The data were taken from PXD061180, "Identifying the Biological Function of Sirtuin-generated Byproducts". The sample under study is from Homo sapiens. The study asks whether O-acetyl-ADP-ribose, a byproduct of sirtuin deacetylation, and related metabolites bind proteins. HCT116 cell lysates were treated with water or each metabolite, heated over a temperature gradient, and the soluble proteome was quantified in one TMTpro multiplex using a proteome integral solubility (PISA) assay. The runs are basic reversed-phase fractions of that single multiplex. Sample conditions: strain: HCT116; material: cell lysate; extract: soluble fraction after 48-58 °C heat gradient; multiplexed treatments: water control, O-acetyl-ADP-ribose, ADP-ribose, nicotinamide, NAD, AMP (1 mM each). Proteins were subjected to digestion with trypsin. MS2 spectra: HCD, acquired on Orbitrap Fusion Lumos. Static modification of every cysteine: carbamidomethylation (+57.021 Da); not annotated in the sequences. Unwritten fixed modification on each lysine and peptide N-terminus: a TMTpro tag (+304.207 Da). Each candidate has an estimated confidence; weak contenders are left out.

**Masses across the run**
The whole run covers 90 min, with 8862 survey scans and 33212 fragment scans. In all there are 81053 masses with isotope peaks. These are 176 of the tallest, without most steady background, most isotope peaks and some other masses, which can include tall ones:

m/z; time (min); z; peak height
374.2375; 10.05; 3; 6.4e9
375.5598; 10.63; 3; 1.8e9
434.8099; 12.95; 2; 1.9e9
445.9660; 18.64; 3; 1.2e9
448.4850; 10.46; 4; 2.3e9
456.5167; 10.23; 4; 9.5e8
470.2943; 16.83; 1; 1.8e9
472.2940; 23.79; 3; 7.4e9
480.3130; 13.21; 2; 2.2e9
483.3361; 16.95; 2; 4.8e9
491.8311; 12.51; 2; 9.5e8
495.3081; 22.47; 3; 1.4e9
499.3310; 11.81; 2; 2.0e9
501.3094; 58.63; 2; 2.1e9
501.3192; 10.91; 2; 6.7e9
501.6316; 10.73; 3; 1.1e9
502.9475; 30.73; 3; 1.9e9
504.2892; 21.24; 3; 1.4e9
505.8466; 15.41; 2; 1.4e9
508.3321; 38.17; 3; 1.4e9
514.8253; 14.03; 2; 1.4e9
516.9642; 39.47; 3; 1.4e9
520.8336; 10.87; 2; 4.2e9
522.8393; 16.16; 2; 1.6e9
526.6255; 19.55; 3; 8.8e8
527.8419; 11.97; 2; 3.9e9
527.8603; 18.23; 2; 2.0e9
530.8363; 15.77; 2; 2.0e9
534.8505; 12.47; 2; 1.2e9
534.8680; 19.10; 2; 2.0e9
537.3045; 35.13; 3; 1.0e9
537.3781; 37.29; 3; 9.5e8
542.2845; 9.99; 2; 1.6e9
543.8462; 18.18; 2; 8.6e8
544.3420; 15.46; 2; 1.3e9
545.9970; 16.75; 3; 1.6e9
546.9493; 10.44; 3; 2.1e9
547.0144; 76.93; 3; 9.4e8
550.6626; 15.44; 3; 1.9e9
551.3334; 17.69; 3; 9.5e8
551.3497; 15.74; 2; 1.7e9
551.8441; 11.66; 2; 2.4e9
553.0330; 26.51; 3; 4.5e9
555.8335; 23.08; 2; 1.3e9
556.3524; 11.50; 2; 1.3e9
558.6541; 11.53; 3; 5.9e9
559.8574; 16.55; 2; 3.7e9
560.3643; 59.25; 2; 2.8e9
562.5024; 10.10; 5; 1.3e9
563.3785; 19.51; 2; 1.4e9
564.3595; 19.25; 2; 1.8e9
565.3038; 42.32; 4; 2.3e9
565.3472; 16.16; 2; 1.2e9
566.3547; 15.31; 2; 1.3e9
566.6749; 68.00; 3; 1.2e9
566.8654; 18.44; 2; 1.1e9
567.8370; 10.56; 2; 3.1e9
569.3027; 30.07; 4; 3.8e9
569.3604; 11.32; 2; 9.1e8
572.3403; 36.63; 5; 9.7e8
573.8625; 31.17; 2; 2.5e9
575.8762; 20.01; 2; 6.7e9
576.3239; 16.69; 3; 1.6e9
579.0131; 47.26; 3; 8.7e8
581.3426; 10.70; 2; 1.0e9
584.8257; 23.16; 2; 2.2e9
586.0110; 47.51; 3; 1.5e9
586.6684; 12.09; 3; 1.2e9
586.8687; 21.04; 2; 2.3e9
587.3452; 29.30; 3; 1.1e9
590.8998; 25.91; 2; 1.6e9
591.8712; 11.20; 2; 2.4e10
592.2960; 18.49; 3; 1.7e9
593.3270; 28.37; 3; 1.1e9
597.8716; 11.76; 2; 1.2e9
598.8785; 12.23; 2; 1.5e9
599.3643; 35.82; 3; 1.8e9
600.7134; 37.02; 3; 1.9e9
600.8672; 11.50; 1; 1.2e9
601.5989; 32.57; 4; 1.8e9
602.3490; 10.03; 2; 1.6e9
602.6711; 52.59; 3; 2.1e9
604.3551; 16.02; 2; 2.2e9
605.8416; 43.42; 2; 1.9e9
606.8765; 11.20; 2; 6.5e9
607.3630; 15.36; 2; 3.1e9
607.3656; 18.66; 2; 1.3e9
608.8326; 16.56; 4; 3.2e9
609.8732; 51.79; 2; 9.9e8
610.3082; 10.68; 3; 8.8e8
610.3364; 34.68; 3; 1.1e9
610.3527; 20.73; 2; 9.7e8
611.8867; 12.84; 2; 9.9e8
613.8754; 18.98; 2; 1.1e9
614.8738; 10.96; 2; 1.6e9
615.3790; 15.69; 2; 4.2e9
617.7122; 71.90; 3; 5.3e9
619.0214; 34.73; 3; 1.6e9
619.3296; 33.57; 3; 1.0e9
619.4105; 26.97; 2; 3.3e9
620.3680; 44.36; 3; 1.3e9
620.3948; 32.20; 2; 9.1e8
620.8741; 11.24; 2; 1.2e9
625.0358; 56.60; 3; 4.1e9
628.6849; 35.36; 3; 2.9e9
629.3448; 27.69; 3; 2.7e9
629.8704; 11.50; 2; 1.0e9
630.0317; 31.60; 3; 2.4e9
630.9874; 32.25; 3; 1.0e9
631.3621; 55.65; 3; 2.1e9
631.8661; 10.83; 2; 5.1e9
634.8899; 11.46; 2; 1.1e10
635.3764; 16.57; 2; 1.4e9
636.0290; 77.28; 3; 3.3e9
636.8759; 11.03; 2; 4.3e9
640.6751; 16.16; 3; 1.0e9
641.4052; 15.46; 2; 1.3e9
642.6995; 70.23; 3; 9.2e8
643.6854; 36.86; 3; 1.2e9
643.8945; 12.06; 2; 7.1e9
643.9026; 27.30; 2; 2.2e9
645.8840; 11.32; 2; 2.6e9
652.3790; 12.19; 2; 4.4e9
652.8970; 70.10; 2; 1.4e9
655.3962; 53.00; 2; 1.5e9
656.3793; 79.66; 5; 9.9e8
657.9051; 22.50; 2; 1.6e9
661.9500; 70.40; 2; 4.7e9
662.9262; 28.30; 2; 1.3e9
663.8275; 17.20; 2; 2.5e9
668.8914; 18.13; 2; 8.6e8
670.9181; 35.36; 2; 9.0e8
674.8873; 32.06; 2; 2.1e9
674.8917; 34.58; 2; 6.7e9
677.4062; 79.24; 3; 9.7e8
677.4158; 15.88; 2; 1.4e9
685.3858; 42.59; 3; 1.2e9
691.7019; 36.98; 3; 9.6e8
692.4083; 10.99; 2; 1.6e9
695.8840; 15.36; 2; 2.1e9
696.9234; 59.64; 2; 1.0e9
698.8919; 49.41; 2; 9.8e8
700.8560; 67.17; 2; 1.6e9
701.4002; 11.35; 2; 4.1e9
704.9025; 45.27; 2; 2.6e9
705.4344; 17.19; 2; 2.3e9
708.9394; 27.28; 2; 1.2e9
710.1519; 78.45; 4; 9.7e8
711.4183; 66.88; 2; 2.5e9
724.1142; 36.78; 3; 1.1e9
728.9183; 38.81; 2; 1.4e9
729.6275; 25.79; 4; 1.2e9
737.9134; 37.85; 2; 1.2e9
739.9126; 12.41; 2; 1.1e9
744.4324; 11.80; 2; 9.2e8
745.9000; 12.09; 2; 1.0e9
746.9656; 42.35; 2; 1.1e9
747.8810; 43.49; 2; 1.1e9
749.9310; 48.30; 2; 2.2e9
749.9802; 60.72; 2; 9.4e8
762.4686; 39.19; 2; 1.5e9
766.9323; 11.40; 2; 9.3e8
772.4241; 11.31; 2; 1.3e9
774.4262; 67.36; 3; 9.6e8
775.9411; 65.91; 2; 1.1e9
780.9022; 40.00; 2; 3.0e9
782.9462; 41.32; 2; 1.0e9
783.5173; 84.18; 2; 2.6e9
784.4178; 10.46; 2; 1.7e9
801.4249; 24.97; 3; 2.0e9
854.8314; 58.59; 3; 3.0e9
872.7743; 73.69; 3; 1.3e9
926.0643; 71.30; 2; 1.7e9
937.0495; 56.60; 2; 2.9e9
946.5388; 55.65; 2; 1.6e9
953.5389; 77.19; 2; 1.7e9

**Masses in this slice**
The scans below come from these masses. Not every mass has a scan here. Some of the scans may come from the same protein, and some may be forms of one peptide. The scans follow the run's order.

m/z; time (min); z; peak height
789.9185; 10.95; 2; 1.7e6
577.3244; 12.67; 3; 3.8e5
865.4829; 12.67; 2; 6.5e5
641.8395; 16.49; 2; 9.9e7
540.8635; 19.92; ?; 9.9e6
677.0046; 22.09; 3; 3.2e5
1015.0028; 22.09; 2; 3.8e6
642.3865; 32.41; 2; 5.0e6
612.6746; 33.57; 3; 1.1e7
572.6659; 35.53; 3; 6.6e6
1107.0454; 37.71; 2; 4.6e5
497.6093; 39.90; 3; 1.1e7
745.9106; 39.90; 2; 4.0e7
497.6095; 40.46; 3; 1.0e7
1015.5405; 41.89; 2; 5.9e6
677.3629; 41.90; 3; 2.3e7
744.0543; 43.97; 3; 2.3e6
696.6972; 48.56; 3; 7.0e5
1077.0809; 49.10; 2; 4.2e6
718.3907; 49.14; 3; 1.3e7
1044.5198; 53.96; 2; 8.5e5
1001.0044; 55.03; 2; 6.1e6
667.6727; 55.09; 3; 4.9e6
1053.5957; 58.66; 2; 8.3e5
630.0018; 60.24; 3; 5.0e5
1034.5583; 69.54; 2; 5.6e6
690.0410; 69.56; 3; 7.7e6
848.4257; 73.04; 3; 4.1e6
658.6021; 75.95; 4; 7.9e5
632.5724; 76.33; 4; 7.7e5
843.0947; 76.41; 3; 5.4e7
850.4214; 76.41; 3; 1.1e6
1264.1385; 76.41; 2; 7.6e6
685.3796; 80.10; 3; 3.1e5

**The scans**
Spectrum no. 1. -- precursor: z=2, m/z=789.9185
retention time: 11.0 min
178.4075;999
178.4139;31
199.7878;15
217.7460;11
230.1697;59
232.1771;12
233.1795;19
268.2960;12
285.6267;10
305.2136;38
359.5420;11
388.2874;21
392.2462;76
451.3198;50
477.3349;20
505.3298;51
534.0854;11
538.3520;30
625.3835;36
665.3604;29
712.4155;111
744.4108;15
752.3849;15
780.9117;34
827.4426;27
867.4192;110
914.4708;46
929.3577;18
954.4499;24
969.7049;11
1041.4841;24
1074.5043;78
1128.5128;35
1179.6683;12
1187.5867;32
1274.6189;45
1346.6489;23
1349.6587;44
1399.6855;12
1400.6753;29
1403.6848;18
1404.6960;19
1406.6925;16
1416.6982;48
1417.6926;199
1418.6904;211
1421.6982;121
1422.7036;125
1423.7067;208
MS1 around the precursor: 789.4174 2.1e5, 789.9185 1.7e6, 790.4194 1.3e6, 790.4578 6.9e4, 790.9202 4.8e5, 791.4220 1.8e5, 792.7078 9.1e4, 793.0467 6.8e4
ID: SICSDSSSK, 0.99
Annotation:
- y4, 712.4155
- b5, 867.4192
- y7, 1074.5043
- b1, 392.2462
- b2, 505.3298
- y1, 451.3198
- y6, 914.4708
- whole tag, 305.2136
- y3, 625.3835
- b8, 1128.5128
- parent-H2O++, 780.9117
- y8, 1187.5867
- y2, 538.3520
- b3, 665.3604
- y5, 827.4426
- b6, 954.4499
- b7, 1041.4841
- a2, 477.3349
- b4, 752.3849

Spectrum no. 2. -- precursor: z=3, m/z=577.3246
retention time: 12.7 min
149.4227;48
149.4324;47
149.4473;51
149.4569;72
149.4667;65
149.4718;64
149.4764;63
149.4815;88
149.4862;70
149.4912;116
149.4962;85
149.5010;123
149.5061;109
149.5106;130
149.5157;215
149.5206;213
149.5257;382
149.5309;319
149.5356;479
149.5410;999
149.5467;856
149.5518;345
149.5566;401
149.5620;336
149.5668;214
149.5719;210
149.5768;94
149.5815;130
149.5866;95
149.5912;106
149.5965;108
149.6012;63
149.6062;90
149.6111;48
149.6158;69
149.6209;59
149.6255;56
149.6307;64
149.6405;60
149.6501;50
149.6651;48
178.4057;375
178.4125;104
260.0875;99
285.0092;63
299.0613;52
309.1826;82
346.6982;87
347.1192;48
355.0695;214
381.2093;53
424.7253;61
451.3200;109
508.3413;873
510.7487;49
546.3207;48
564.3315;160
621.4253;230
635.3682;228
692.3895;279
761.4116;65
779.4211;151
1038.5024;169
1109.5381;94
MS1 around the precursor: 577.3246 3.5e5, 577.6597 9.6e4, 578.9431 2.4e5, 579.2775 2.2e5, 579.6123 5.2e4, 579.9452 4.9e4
ID: GTTAGSSGDALGK, 0.99
Annotation:
- y2, 508.3413
- b5, 692.3895
- y3, 621.4253
- b4, 635.3682
- b9, 1038.5024
- b3, 564.3315
- b6, 779.4211
- y1, 451.3200
- internal-SGD, 260.0875
- b10, 1109.5381
- b6-H2O, 761.4116
- b3-H2O, 546.3207
- internal-SSGD, 347.1192

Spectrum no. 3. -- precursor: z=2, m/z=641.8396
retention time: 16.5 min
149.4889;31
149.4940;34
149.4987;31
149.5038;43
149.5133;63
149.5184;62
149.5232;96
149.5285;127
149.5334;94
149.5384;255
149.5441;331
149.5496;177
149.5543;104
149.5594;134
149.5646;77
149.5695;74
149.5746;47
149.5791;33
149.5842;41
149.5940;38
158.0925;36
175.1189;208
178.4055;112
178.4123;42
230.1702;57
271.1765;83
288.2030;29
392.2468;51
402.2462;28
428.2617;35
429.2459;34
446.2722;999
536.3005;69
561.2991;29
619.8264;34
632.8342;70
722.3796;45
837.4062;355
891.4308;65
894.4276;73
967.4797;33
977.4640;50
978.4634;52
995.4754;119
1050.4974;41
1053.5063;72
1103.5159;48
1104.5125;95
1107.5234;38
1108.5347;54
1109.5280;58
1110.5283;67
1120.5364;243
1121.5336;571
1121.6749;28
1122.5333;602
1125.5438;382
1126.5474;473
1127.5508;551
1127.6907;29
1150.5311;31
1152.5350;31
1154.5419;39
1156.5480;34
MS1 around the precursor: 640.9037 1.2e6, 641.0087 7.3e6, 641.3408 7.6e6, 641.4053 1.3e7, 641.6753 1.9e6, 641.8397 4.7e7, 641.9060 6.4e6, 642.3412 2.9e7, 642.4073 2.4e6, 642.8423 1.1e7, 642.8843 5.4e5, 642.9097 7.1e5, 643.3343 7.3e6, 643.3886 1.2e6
ID: SGSWDGTLR, 0.99
Annotation:
- y4, 446.2722
- b5, 837.4062
- y1, 175.1189
- b7, 995.4754
- y2-NH3, 271.1765
- b6, 894.4276
- parent-H2O++, 632.8342
- b3, 536.3005
- y8, 891.4308
- b7-H2O isotope, 978.4634
- b1, 392.2468
- b7-H2O, 977.4640
- b4, 722.3796
- y1-NH3, 158.0925
- y4-H2O, 428.2617
- y4-NH3, 429.2459
- a7, 967.4797
- y2, 288.2030
- y5, 561.2991

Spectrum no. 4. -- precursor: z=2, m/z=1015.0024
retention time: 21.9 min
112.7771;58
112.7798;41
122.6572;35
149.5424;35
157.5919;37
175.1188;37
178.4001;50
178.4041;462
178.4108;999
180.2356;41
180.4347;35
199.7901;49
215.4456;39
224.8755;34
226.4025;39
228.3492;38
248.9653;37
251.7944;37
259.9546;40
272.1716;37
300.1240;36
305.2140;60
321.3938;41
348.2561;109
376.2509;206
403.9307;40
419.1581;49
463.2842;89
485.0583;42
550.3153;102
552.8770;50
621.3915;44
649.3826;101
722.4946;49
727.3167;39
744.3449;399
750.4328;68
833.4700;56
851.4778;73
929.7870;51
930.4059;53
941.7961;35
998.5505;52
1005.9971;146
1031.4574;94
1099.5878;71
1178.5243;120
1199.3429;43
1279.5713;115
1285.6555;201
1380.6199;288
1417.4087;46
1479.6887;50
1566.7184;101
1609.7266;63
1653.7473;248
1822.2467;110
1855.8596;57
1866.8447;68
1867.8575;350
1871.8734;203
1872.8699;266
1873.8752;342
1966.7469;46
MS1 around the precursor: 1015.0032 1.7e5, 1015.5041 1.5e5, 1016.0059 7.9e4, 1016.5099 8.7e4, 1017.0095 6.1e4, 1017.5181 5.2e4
ID: ASSVTTFTGEPNTCPR, 0.99
Annotation:
- y6, 744.3449
- y12, 1380.6199
- y15, 1653.7473
- b1, 376.2509
- b10, 1285.6555
- parent-H2O++, 1005.9971
- y10, 1178.5243
- y11, 1279.5713
- a1, 348.2561
- b3, 550.3153
- y14, 1566.7184
- b4, 649.3826
- y9, 1031.4574
- b2, 463.2842
- b6, 851.4778
- b8, 1099.5878
- b5, 750.4328
- whole tag, 305.2140
- b6-H2O, 833.4700
- y8, 930.4059
- b7, 998.5505
- y13, 1479.6887
- a4, 621.3915
- y6-NH3, 727.3167
- y1, 175.1188
- y2, 272.1716

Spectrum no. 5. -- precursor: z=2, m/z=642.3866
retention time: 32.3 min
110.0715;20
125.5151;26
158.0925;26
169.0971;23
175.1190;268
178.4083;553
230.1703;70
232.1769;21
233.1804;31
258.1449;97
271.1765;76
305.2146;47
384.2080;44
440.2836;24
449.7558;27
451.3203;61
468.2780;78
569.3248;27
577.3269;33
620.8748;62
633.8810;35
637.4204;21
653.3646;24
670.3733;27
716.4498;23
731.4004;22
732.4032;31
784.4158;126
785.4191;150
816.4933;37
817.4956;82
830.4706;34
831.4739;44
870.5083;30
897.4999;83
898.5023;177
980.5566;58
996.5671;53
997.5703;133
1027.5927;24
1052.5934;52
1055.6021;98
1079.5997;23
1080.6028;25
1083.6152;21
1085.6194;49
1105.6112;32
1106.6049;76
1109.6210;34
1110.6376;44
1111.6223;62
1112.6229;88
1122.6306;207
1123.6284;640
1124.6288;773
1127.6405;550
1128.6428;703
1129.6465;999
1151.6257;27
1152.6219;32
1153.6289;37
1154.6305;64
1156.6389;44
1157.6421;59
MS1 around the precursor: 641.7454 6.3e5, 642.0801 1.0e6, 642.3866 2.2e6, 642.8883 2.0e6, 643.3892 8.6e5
ID: YTTNLVIR, 0.90
Annotation:
- y1, 175.1190
- b4, 784.4158
- b5, 897.4999
- b1, 468.2780
- y2-NH3, 271.1765
- b6, 996.5671
- whole tag, 305.2146
- y7, 816.4933
- b3, 670.3733
- b2, 569.3248
- y1-NH3, 158.0925
- a1, 440.2836

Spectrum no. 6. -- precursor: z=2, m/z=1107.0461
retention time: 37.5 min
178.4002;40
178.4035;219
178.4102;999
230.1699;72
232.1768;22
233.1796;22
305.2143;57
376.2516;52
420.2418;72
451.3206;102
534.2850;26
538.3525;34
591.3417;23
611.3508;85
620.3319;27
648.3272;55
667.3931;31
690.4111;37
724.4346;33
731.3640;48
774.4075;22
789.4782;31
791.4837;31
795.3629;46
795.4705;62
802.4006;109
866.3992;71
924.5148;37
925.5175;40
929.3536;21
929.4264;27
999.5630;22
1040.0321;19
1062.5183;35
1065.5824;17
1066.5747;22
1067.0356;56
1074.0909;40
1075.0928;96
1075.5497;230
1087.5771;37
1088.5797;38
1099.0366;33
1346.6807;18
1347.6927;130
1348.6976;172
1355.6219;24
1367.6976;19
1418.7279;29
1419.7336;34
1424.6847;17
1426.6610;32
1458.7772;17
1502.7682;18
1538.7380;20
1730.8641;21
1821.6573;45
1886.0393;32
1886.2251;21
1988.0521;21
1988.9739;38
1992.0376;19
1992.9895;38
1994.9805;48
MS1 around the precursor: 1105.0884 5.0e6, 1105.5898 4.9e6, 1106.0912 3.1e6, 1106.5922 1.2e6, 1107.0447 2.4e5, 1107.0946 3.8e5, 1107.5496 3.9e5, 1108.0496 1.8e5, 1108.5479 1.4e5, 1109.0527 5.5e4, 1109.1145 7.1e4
ID: DNNM[Oxidation]APYYEALCK, 0.99
Annotation:
- y8 isotope, 1348.6976
- y8, 1347.6927
- b5-CH4SO, 802.4006
- y1, 451.3206
- y2, 611.3508
- b1, 420.2418
- b5, 866.3992
- y4, 795.4705
- whole tag, 305.2143
- b3, 648.3272
- b4-CH4SO, 731.3640
- b4, 795.3629
- y5 isotope, 925.5175
- y6 isotope, 1088.5797
- y5, 924.5148
- y6, 1087.5771
- b7-CH4SO, 1062.5183
- y9 isotope, 1419.7336
- y3, 724.4346
- y9, 1418.7279
- a3, 620.3319
- b2, 534.2850
- b11-CH4SO, 1538.7380

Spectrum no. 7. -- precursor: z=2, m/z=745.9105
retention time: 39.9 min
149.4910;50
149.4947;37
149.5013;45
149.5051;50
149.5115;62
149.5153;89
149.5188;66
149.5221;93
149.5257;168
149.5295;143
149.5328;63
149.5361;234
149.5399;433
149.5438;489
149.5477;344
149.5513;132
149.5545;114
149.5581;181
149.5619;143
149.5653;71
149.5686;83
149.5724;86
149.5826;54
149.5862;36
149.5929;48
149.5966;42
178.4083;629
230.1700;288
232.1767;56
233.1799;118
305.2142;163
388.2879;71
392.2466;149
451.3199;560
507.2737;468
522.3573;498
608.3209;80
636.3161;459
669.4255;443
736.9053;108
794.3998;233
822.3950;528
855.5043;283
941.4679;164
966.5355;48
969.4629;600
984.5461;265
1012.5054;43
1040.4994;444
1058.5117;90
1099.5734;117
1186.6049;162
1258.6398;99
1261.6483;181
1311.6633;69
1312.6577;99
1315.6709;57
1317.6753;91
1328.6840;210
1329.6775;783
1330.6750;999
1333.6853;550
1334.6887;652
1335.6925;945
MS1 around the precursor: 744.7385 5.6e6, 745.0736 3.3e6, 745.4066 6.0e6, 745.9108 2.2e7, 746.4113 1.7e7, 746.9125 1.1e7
ID: SDEWFAK, 0.99
Annotation:
- b5, 969.4629
- y1, 451.3199
- b4, 822.3950
- y2, 522.3573
- b2, 507.2737
- b3, 636.3161
- b6, 1040.4994
- y3, 669.4255
- y4, 855.5043
- y5, 984.5461
- a4, 794.3998
- a5, 941.4679
- whole tag, 305.2142
- b1, 392.2466
- y6, 1099.5734
- parent-H2O++, 736.9053
- a3, 608.3209
- y5-H2O, 966.5355
- a6, 1012.5054

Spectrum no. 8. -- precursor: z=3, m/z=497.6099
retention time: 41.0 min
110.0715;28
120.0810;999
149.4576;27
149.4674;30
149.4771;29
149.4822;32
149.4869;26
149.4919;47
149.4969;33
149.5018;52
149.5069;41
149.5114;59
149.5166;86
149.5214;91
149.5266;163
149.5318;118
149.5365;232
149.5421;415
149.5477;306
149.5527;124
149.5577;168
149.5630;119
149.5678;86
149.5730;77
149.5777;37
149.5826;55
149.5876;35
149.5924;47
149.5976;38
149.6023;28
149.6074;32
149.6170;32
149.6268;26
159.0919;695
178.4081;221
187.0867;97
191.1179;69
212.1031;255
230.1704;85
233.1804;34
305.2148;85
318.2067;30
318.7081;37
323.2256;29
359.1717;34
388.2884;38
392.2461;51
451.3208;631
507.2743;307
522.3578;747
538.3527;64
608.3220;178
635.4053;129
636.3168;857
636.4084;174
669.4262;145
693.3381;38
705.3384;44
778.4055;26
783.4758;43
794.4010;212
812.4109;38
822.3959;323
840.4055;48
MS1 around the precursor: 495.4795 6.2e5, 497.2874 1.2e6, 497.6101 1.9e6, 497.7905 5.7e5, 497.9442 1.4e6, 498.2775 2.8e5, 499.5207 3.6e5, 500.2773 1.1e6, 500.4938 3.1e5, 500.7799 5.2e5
Same neutral mass as scan 7, in a different charge state. Recurring here: that scan's b1, b2, b3, b4, y1, y2 and y3.
ID: SDEWFAK, 0.98
Annotation:
- F immonium, 120.0810
- b3, 636.3168
- y2, 522.3578
- W immonium, 159.0919
- y1, 451.3208
- b4, 822.3959
- b2, 507.2743
- a4, 794.4010
- a3, 608.3220
- y3, 669.4262
- whole tag, 305.2148
- b1, 392.2461

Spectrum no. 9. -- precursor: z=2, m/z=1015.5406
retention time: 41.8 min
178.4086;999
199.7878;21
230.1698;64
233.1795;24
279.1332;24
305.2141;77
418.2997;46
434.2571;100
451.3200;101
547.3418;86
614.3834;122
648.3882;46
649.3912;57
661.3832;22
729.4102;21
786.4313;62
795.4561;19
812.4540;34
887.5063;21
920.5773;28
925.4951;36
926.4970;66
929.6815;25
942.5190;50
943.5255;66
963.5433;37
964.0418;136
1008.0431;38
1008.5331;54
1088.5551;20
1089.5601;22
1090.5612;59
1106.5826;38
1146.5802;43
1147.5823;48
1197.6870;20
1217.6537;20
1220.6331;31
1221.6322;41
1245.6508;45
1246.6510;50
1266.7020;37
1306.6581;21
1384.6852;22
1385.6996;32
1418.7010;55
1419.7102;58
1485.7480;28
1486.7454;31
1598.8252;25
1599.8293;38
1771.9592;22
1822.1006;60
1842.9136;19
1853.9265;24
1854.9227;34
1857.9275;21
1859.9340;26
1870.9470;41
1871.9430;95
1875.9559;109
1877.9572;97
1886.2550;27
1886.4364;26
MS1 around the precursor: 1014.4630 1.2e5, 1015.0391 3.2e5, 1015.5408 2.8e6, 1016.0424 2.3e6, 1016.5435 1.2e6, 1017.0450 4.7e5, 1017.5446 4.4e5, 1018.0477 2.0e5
ID: ELTYNYGVGDYK, 0.99
Annotation:
- y2, 614.3834
- y1, 451.3200
- b1, 434.2571
- b2, 547.3418
- whole tag, 305.2141
- y4, 786.4313
- y6, 942.5190
- b3, 648.3882
- b5, 925.4951
- b6 isotope, 1089.5601
- y3, 729.4102
- b6, 1088.5551

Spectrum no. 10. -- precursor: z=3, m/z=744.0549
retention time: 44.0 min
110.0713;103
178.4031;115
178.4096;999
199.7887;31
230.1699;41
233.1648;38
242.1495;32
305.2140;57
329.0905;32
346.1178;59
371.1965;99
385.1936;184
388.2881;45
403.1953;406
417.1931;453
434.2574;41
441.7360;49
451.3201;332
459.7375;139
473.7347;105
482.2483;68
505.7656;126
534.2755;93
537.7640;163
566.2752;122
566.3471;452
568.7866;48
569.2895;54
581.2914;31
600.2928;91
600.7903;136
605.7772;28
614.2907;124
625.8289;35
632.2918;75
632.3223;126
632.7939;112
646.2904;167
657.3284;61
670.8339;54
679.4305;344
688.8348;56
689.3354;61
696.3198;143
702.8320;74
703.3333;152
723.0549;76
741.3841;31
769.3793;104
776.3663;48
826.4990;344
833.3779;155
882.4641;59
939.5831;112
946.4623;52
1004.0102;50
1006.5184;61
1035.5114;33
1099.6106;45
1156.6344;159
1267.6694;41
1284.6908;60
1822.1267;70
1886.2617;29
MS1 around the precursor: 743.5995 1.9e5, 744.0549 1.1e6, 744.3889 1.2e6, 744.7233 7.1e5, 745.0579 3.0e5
ID: EM[Oxidation]DHLQGCLFIDK, 0.99
Annotation:
- b4++, 417.1931
- y2, 566.3471
- y3, 679.4305
- y4, 826.4990
- y1, 451.3201
- b8++, 646.2904
- b6++, 537.7640
- y7, 1156.6344
- b4, 833.3779
- b3, 696.3198
- b3-CH4SO, 632.3223
- b7++, 566.2752
- y5, 939.5831
- b5++, 473.7347
- b4-CH4SO, 769.3793
- H immonium, 110.0713
- internal-CLFI, 534.2755
- b9++, 702.8320
- y8, 1284.6908
- internal-QGC, 346.1178
- b5-CH4SO, 882.4641
- whole tag, 305.2140
- b5, 946.4623
- b10++, 776.3663
- y6, 1099.6106
- y8-NH3, 1267.6694
- b1, 434.2574
- internal-LQ, 242.1495
- b2, 581.2914

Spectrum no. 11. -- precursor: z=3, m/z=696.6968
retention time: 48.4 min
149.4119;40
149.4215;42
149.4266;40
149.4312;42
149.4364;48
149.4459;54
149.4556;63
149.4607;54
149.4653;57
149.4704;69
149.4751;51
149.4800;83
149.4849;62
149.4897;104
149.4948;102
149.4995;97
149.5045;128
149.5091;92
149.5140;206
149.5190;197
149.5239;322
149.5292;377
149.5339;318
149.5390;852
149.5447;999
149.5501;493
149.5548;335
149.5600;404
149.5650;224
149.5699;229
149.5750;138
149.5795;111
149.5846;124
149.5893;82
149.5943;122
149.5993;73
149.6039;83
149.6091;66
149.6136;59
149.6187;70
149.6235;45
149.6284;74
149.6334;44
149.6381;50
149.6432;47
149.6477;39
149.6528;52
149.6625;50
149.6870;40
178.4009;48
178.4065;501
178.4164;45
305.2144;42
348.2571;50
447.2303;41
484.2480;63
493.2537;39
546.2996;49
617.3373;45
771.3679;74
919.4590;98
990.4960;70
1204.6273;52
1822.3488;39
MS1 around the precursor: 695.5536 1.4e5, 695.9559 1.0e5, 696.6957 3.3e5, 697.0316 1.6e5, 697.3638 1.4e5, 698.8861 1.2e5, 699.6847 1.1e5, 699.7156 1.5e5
ID: DFM[Oxidation]GITLASSQAVSNAR, 0.75
Annotation:
- y9, 919.4590
- b4, 771.3679
- y10, 990.4960
- y12, 1204.6273
- y5, 546.2996
- y6, 617.3373
- whole tag, 305.2144
- y4, 447.2303

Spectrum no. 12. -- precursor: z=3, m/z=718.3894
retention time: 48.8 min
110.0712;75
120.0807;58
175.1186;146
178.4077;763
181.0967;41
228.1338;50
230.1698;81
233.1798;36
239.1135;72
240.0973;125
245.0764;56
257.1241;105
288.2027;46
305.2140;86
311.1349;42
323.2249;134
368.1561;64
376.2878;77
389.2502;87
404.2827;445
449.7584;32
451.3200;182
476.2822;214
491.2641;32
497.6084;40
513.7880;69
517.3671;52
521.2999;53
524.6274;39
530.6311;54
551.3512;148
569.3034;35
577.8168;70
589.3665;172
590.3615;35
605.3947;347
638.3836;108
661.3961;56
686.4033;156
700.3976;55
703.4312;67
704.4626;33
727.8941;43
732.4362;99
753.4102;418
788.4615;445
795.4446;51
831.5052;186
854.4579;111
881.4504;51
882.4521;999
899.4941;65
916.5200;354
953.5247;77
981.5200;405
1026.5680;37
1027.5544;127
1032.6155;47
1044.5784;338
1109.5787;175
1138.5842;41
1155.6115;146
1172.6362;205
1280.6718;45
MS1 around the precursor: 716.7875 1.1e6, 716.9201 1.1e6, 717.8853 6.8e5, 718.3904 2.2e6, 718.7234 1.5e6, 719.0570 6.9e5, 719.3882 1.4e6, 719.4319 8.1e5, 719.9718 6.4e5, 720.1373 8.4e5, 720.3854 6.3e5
ID: VFSDEVQQQAQLSTIR, 0.99
Annotation:
- b5, 882.4521
- y7, 788.4615
- b1, 404.2827
- b4, 753.4102
- b6, 981.5200
- y8, 916.5200
- y9, 1044.5784
- y4, 476.2822
- y10, 1172.6362
- b7, 1109.5787
- y5, 589.3665
- b2, 551.3512
- y10-NH3, 1155.6115
- y1, 175.1186
- y9-NH3, 1027.5544
- a5, 854.4579
- b3, 638.3836
- internal-QQ, 257.1241
- y3, 389.2502
- whole tag, 305.2140
- a1, 376.2878
- a6, 953.5247
- y10-H2O++, 577.8168
- y9-H2O++, 513.7880
- y8-NH3, 899.4941
- F immonium, 120.0807
- internal-DE, 245.0764
- y6-NH3, 700.3976
- internal-VQ, 228.1338
- y2, 288.2027
- y9-H2O, 1026.5680
- y8-H2O++, 449.7584

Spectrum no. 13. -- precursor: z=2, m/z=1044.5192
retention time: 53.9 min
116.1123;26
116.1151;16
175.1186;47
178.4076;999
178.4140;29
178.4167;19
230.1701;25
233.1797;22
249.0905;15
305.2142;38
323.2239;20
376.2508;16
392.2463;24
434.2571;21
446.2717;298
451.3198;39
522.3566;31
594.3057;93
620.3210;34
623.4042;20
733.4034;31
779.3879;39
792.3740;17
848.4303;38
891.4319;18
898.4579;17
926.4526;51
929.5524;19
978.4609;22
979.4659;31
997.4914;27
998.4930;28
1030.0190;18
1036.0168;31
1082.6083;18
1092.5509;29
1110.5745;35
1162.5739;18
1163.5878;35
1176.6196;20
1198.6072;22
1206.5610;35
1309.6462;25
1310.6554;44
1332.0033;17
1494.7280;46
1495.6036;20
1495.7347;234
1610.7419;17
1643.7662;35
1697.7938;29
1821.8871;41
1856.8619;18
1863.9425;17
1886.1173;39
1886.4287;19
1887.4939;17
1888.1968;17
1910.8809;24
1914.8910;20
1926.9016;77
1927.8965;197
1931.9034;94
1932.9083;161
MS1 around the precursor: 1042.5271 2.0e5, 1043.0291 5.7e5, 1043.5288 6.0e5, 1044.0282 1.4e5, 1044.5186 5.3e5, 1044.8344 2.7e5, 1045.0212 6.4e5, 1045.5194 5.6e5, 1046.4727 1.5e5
Against scan 3, this peptide measures about 805.36 Da heavier. Recurring here: that scan's b1, y1, y4 and y8.
ID: SSDGQFALSGSWDGTLR, 0.99
Annotation:
- y4, 446.2717
- b3, 594.3057
- b6, 926.4526
- y1, 175.1186
- y14, 1494.7280
- b5, 779.3879
- whole tag, 305.2142
- b8, 1110.5745
- b7 isotope, 998.4930
- b7, 997.4914
- y12, 1309.6462
- b1, 392.2463
- y9, 978.4609
- y8, 891.4319
- y11, 1162.5739
- a6, 898.4579

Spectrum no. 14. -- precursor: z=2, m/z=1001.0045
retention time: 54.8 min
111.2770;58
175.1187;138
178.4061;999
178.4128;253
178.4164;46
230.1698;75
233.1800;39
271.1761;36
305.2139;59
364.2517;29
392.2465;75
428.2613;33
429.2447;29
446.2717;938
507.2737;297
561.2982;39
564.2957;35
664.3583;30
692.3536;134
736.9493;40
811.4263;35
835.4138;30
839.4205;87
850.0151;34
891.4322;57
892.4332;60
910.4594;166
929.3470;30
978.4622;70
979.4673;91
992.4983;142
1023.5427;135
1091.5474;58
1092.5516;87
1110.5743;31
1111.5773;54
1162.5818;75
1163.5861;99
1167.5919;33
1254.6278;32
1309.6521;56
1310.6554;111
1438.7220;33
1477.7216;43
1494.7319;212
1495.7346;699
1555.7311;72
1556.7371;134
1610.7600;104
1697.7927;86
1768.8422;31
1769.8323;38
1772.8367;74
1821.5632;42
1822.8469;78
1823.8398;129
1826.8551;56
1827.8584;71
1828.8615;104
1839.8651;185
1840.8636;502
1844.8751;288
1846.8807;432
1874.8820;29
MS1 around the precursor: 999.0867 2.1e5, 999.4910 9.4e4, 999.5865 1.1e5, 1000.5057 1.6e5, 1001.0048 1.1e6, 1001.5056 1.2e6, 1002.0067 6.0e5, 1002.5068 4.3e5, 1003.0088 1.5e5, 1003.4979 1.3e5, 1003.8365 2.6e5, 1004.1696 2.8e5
Relative to scan 13, this peptide measures about 87.03 Da lighter. Recurring here: that scan's b1, y1, y4, y8, y9, y11, y12 and y14. Shifted by that mass: that scan's b3 to 507.2737 (b2 here), b5 to 692.3536 (b4 here), b6 to 839.4205 (b5 here), b7 to 910.4594 (b6 here), b8 to 1023.5427 (b7 here).
ID: SDGQFALSGSWDGTLR, 0.99
Annotation:
- y4, 446.2717
- b2, 507.2737
- y14, 1494.7319
- b6, 910.4594
- parent-NH3++, 992.4983
- y1, 175.1187
- b7, 1023.5427
- b4, 692.3536
- b12 isotope, 1556.7371
- y11 isotope, 1163.5861
- b5, 839.4205
- y11, 1162.5818
- b1, 392.2465
- b12, 1555.7311
- y9, 978.4622
- y8 isotope, 892.4332
- whole tag, 305.2139
- y10, 1091.5474
- y8, 891.4322
- y12, 1309.6521
- y5, 561.2982
- y2-NH3, 271.1761
- a5, 811.4263
- b3, 564.2957
- y4-H2O, 428.2613
- b9, 1167.5919
- b10, 1254.6278
- b8, 1110.5743
- a4, 664.3583
- a1, 364.2517
- y4-NH3, 429.2447

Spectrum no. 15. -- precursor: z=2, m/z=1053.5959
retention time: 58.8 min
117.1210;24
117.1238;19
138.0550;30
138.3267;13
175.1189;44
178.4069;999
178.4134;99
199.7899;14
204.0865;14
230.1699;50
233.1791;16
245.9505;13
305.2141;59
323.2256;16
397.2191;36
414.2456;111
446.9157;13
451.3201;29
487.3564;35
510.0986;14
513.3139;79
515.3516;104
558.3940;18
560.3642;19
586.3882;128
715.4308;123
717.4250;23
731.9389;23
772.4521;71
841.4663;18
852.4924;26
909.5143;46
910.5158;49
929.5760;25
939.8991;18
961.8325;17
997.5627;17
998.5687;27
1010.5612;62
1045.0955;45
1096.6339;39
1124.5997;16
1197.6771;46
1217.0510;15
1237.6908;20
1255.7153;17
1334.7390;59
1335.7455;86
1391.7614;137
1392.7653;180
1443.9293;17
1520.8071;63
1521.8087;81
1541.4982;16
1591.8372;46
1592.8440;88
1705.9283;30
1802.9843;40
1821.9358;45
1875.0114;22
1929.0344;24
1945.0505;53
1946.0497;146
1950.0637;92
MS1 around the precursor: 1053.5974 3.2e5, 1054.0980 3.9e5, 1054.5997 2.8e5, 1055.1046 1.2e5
ID: PLAEGPQVTGPIEVPAAR, 0.99
Annotation:
- y14 isotope, 1392.7653
- y14, 1391.7614
- b3, 586.3882
- b4, 715.4308
- y4, 414.2456
- b2, 515.3516
- y16 isotope, 1592.8440
- y13 isotope, 1335.7455
- y15 isotope, 1521.8087
- y5, 513.3139
- b5, 772.4521
- y15, 1520.8071
- y10, 1010.5612
- whole tag, 305.2141
- y13, 1334.7390
- y9 isotope, 910.5158
- y16, 1591.8372
- b9, 1197.6771
- y9, 909.5143
- y1, 175.1189
- b8, 1096.6339
- y4-NH3, 397.2191
- a2, 487.3564
- y8, 852.4924
- y12, 1237.6908
- a3, 558.3940
- b7, 997.5627

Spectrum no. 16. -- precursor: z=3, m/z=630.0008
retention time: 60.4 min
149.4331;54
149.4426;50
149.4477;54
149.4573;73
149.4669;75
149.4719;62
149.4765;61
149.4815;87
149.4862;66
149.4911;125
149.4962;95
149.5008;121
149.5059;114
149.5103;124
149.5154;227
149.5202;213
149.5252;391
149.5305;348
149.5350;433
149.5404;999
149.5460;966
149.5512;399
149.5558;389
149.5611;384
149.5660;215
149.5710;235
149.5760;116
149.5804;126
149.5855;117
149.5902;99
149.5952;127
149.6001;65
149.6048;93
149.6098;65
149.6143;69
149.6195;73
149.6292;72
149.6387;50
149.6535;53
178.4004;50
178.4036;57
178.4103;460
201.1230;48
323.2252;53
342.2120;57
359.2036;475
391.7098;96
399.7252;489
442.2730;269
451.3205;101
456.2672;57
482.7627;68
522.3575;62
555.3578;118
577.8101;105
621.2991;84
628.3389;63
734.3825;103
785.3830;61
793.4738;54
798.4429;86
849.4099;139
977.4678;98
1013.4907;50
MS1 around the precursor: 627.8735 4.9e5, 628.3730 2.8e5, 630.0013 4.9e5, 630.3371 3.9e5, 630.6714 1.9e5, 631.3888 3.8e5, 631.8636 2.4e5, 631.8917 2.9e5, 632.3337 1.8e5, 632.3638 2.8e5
ID: HLQDLQDIFDPSR, 0.99
Annotation:
- b4++, 399.7252
- y3, 359.2036
- b1, 442.2730
- y7, 849.4099
- b2, 555.3578
- b7++, 577.8101
- y6, 734.3825
- y8, 977.4678
- b4, 798.4429
- y5, 621.2991
- b3++, 342.2120
- b5++, 456.2672

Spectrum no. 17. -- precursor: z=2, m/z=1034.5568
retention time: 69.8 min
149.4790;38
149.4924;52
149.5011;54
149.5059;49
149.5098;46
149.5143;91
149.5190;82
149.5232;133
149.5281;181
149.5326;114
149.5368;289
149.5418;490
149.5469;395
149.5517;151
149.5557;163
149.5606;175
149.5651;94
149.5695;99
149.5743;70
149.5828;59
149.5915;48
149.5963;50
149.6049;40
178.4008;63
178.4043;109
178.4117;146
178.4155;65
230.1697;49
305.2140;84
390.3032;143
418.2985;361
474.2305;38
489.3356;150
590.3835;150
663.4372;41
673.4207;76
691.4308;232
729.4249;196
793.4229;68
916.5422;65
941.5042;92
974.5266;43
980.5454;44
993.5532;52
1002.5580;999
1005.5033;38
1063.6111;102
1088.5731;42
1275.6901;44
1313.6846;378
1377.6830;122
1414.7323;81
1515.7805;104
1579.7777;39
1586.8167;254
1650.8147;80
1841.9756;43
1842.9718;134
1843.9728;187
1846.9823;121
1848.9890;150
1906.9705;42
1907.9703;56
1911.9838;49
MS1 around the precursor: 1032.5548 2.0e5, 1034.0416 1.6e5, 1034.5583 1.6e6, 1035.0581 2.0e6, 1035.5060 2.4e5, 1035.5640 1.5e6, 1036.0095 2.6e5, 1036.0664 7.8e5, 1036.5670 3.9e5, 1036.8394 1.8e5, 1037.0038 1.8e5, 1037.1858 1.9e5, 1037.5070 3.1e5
ID: IATTPQFPDM[Oxidation]ILSASR, 0.85
Annotation:
- parent-CH4SO++, 1002.5580
- y12-CH4SO, 1313.6846
- b1, 418.2985
- y15-CH4SO, 1586.8167
- b4, 691.4308
- y7-CH4SO, 729.4249
- b2, 489.3356
- b3, 590.3835
- a1, 390.3032
- y12, 1377.6830
- y14-CH4SO, 1515.7805
- b7, 1063.6111
- y9-CH4SO, 941.5042
- whole tag, 305.2140
- y13-CH4SO, 1414.7323
- y15, 1650.8147
- b4-H2O, 673.4207
- y7, 793.4229
- b6, 916.5422
- b9, 1275.6901
- y10-CH4SO, 1088.5731
- a4, 663.4372
- y14, 1579.7777
- y9, 1005.5033

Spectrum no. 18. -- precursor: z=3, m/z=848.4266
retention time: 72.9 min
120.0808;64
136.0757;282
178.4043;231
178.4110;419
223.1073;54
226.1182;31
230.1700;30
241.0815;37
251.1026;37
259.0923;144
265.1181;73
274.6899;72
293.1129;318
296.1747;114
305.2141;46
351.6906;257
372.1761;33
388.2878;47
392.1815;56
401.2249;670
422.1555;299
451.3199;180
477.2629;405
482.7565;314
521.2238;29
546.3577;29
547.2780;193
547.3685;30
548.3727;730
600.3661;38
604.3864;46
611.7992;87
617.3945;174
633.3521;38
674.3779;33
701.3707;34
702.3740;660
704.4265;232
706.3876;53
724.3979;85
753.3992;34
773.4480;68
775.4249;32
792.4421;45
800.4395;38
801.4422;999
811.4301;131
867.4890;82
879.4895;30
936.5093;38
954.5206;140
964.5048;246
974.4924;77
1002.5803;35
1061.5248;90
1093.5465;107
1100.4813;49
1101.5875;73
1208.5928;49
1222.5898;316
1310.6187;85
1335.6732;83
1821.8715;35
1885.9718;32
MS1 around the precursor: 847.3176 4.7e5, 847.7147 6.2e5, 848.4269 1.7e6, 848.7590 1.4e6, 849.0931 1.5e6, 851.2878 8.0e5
ID: GDPQVYEELFSYSCP[Oxidation]K, 0.75
Annotation:
- b5, 801.4422
- b4, 702.3740
- b2, 477.2629
- b8, 1222.5898
- internal-YEE, 422.1555
- Y immonium, 136.0757
- b6, 964.5048
- y1, 451.3199
- y4, 811.4301
- b7, 1093.5465
- y6, 1061.5248
- y3, 724.3979
- b9, 1335.6732
- y5, 974.4924
- a5, 773.4480
- F immonium, 120.0808
- internal-VYE, 392.1815
- y3-H2O, 706.3876
- y7, 1208.5928
- whole tag, 305.2141
- a6, 936.5093
- a4, 674.3779
- internal-EEL, 372.1761
- internal-VYEE, 521.2238
- y2-H2O, 546.3577

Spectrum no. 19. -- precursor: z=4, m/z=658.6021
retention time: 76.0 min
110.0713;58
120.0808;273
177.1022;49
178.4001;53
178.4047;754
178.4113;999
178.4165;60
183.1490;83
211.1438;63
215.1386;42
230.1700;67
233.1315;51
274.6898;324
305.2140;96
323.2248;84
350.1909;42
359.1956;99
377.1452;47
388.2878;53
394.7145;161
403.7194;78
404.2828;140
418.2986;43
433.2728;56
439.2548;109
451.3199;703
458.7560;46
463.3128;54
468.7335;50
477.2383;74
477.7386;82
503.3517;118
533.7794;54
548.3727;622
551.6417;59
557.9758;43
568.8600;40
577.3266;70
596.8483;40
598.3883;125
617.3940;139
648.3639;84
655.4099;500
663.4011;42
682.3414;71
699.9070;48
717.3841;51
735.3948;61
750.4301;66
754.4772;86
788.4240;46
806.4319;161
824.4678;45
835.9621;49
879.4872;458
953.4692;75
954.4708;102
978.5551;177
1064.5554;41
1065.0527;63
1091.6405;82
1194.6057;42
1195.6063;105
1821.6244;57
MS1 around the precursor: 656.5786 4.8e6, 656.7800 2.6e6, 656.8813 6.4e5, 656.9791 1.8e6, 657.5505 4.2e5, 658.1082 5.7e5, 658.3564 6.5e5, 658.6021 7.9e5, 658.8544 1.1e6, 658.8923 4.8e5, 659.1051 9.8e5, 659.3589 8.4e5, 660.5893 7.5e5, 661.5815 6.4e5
ID: VVGGFDVLTAM[Oxidation]ENVESDPK, 0.99
Annotation:
- y1, 451.3199
- y2, 548.3727
- b6, 879.4872
- y2++, 274.6898
- F immonium, 120.0808
- b7, 978.5551
- b1, 404.2828
- b4, 617.3940
- b2, 503.3517
- whole tag, 305.2140
- b8, 1091.6405
- y4, 750.4301
- internal-GGFD, 377.1452
- y3, 663.4011

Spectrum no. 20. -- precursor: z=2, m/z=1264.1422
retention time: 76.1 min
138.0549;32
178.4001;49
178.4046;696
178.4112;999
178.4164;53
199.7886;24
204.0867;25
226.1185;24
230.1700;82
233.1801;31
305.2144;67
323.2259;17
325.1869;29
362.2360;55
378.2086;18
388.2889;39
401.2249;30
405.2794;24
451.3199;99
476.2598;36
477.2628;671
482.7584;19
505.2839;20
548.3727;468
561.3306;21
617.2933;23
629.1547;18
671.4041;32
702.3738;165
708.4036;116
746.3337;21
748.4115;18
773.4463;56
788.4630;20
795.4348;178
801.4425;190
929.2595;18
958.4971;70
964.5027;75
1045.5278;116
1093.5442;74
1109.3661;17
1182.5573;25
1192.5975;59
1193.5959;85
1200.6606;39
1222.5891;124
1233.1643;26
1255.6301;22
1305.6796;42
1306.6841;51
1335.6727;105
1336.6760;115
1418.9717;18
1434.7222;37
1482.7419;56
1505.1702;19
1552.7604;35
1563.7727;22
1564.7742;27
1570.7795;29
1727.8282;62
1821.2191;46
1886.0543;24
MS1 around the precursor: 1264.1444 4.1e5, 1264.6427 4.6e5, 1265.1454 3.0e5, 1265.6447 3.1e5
ID: GDPQVYEELFSYSCPK, 0.99
Annotation:
- b2, 477.2628
- y2, 548.3727
- b5, 801.4425
- y4, 795.4348
- b4, 702.3738
- b8, 1222.5891
- y3, 708.4036
- y6, 1045.5278
- b9 isotope, 1336.6760
- b9, 1335.6727
- y1, 451.3199
- y7 isotope, 1193.5959
- b6, 964.5027
- b7, 1093.5442
- y5, 958.4971
- whole tag, 305.2144
- y7, 1192.5975
- b10, 1482.7419
- a5, 773.4463
- b1, 362.2360
- y8 isotope, 1306.6841
- y8, 1305.6796
- y9, 1434.7222
- b11-NH3, 1552.7604
- internal-PQV, 325.1869
- y10 isotope, 1564.7742
- internal-PQ, 226.1185
- internal-PQVYE, 617.2933
- parent-NH3++, 1255.6301
- y10, 1563.7727
- internal-PQVYEE, 746.3337

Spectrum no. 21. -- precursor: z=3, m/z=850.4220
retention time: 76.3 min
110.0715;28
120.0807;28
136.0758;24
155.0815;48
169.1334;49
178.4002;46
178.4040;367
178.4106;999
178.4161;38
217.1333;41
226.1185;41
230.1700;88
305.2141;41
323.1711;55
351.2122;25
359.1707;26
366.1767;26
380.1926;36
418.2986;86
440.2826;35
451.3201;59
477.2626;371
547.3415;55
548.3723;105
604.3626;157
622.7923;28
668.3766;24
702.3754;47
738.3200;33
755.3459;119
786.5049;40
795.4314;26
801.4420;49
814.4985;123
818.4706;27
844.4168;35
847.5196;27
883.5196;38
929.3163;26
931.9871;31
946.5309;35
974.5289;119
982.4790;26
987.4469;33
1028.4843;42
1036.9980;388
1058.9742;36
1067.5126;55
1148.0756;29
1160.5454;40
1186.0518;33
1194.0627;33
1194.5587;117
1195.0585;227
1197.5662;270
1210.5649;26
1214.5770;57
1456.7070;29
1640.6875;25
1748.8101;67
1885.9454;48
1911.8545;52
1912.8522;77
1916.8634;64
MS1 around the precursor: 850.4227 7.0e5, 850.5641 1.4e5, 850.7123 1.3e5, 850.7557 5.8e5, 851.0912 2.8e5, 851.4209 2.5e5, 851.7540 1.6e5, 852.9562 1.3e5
ID: no reliable match

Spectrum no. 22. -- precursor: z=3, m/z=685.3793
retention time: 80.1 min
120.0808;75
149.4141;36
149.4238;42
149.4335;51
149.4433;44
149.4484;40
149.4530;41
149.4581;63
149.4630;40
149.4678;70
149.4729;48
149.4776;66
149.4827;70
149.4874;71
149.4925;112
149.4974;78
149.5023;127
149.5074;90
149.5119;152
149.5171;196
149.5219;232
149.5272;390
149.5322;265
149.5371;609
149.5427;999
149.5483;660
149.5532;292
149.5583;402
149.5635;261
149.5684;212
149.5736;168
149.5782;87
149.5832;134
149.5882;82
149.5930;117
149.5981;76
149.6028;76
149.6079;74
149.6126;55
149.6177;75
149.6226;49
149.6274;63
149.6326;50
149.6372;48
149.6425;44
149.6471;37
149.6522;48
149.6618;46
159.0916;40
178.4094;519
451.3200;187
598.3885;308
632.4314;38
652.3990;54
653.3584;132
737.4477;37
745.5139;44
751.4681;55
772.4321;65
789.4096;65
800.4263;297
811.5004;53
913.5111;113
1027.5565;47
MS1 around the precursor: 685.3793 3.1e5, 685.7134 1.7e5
ID: SGFGFINSENVFK, 0.90
Annotation:
- y2, 598.3885
- b5, 800.4263
- y1, 451.3200
- b4, 653.3584
- b6, 913.5111
- F immonium, 120.0808
- a5, 772.4321
- y4, 811.5004
- b7, 1027.5565

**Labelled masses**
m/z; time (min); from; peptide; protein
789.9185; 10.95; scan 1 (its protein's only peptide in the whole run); SICSDSSSK; ZNF592 (rests on one peptide)
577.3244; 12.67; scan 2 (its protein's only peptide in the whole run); GTTAGSSGDALGK; TCF3 (rests on one peptide)
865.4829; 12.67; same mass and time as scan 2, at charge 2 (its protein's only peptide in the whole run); GTTAGSSGDALGK; TCF3 (rests on one peptide)
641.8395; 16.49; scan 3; SGSWDGTLR; RACK1
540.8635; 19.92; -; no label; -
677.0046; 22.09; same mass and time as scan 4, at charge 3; ASSVTTFTGEPNTCPR; CRIP2
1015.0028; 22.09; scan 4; ASSVTTFTGEPNTCPR; CRIP2
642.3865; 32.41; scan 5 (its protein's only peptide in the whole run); YTTNLVIR; EIF2AK1 (rests on one peptide)
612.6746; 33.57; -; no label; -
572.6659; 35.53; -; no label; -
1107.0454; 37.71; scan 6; DNNM[Oxidation]APYYEALCK; PSMD6
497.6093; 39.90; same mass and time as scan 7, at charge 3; SDEWFAK; GLOD4
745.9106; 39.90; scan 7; SDEWFAK; GLOD4
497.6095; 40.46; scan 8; SDEWFAK; GLOD4
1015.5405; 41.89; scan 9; ELTYNYGVGDYK; GLOD4
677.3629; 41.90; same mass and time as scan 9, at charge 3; ELTYNYGVGDYK; GLOD4
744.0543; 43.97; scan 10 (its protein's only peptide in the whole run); EM[Oxidation]DHLQGCLFIDK; PDF (rests on one peptide)
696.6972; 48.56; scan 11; DFM[Oxidation]GITLASSQAVSNAR (uncertain); GLOD4, if the peptide is right
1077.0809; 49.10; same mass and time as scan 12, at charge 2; VFSDEVQQQAQLSTIR; EIF3L
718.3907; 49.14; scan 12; VFSDEVQQQAQLSTIR; EIF3L
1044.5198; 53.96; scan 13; SSDGQFALSGSWDGTLR; RACK1
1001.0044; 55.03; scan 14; SDGQFALSGSWDGTLR; RACK1
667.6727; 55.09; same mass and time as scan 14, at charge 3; SDGQFALSGSWDGTLR; RACK1
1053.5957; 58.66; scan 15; PLAEGPQVTGPIEVPAAR; CRIP2
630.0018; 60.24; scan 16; HLQDLQDIFDPSR; RAPGEF6
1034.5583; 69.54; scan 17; IATTPQFPDM[Oxidation]ILSASR; RACK1
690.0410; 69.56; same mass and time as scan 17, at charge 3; IATTPQFPDM[Oxidation]ILSASR; RACK1
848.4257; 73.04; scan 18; GDPQVYEELFSYSCP[Oxidation]K (uncertain); EIF3L, if the peptide is right
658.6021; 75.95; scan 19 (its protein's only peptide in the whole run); VVGGFDVLTAM[Oxidation]ENVESDPK; PPIL2 (rests on one peptide)
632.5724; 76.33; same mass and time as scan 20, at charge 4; GDPQVYEELFSYSCPK; EIF3L
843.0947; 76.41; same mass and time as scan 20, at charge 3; GDPQVYEELFSYSCPK; EIF3L
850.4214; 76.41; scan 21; no label; -
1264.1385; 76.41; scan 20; GDPQVYEELFSYSCPK; EIF3L
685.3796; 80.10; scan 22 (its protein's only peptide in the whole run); SGFGFINSENVFK; RFC2 (rests on one peptide)

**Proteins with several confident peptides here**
- Scans 3, 13, 14 and 17: 4 peptides of Small ribosomal subunit protein RACK1 (RACK1, P63244). These scans cover residues 21-36 and 72-88 of its 317 residues.
- Scans 4 and 15: 2 peptides of Cysteine-rich protein 2 (CRIP2, P52943). These scans cover residues 80-97 and 113-128 of its 208 residues.
- Scans 7, 8 and 9: 2 peptides of Glyoxalase domain-containing protein 4 (GLOD4, Q9HC38). These scans cover residues 85-96 and 299-305 of its 313 residues. Scan 11 may belong here too.
- Scans 12 and 20: 2 peptides of Eukaryotic translation initiation factor 3 subunit L (EIF3L, Q9Y262). These scans cover residues 404-419 and 446-461 of its 564 residues. Scan 18 may belong here too.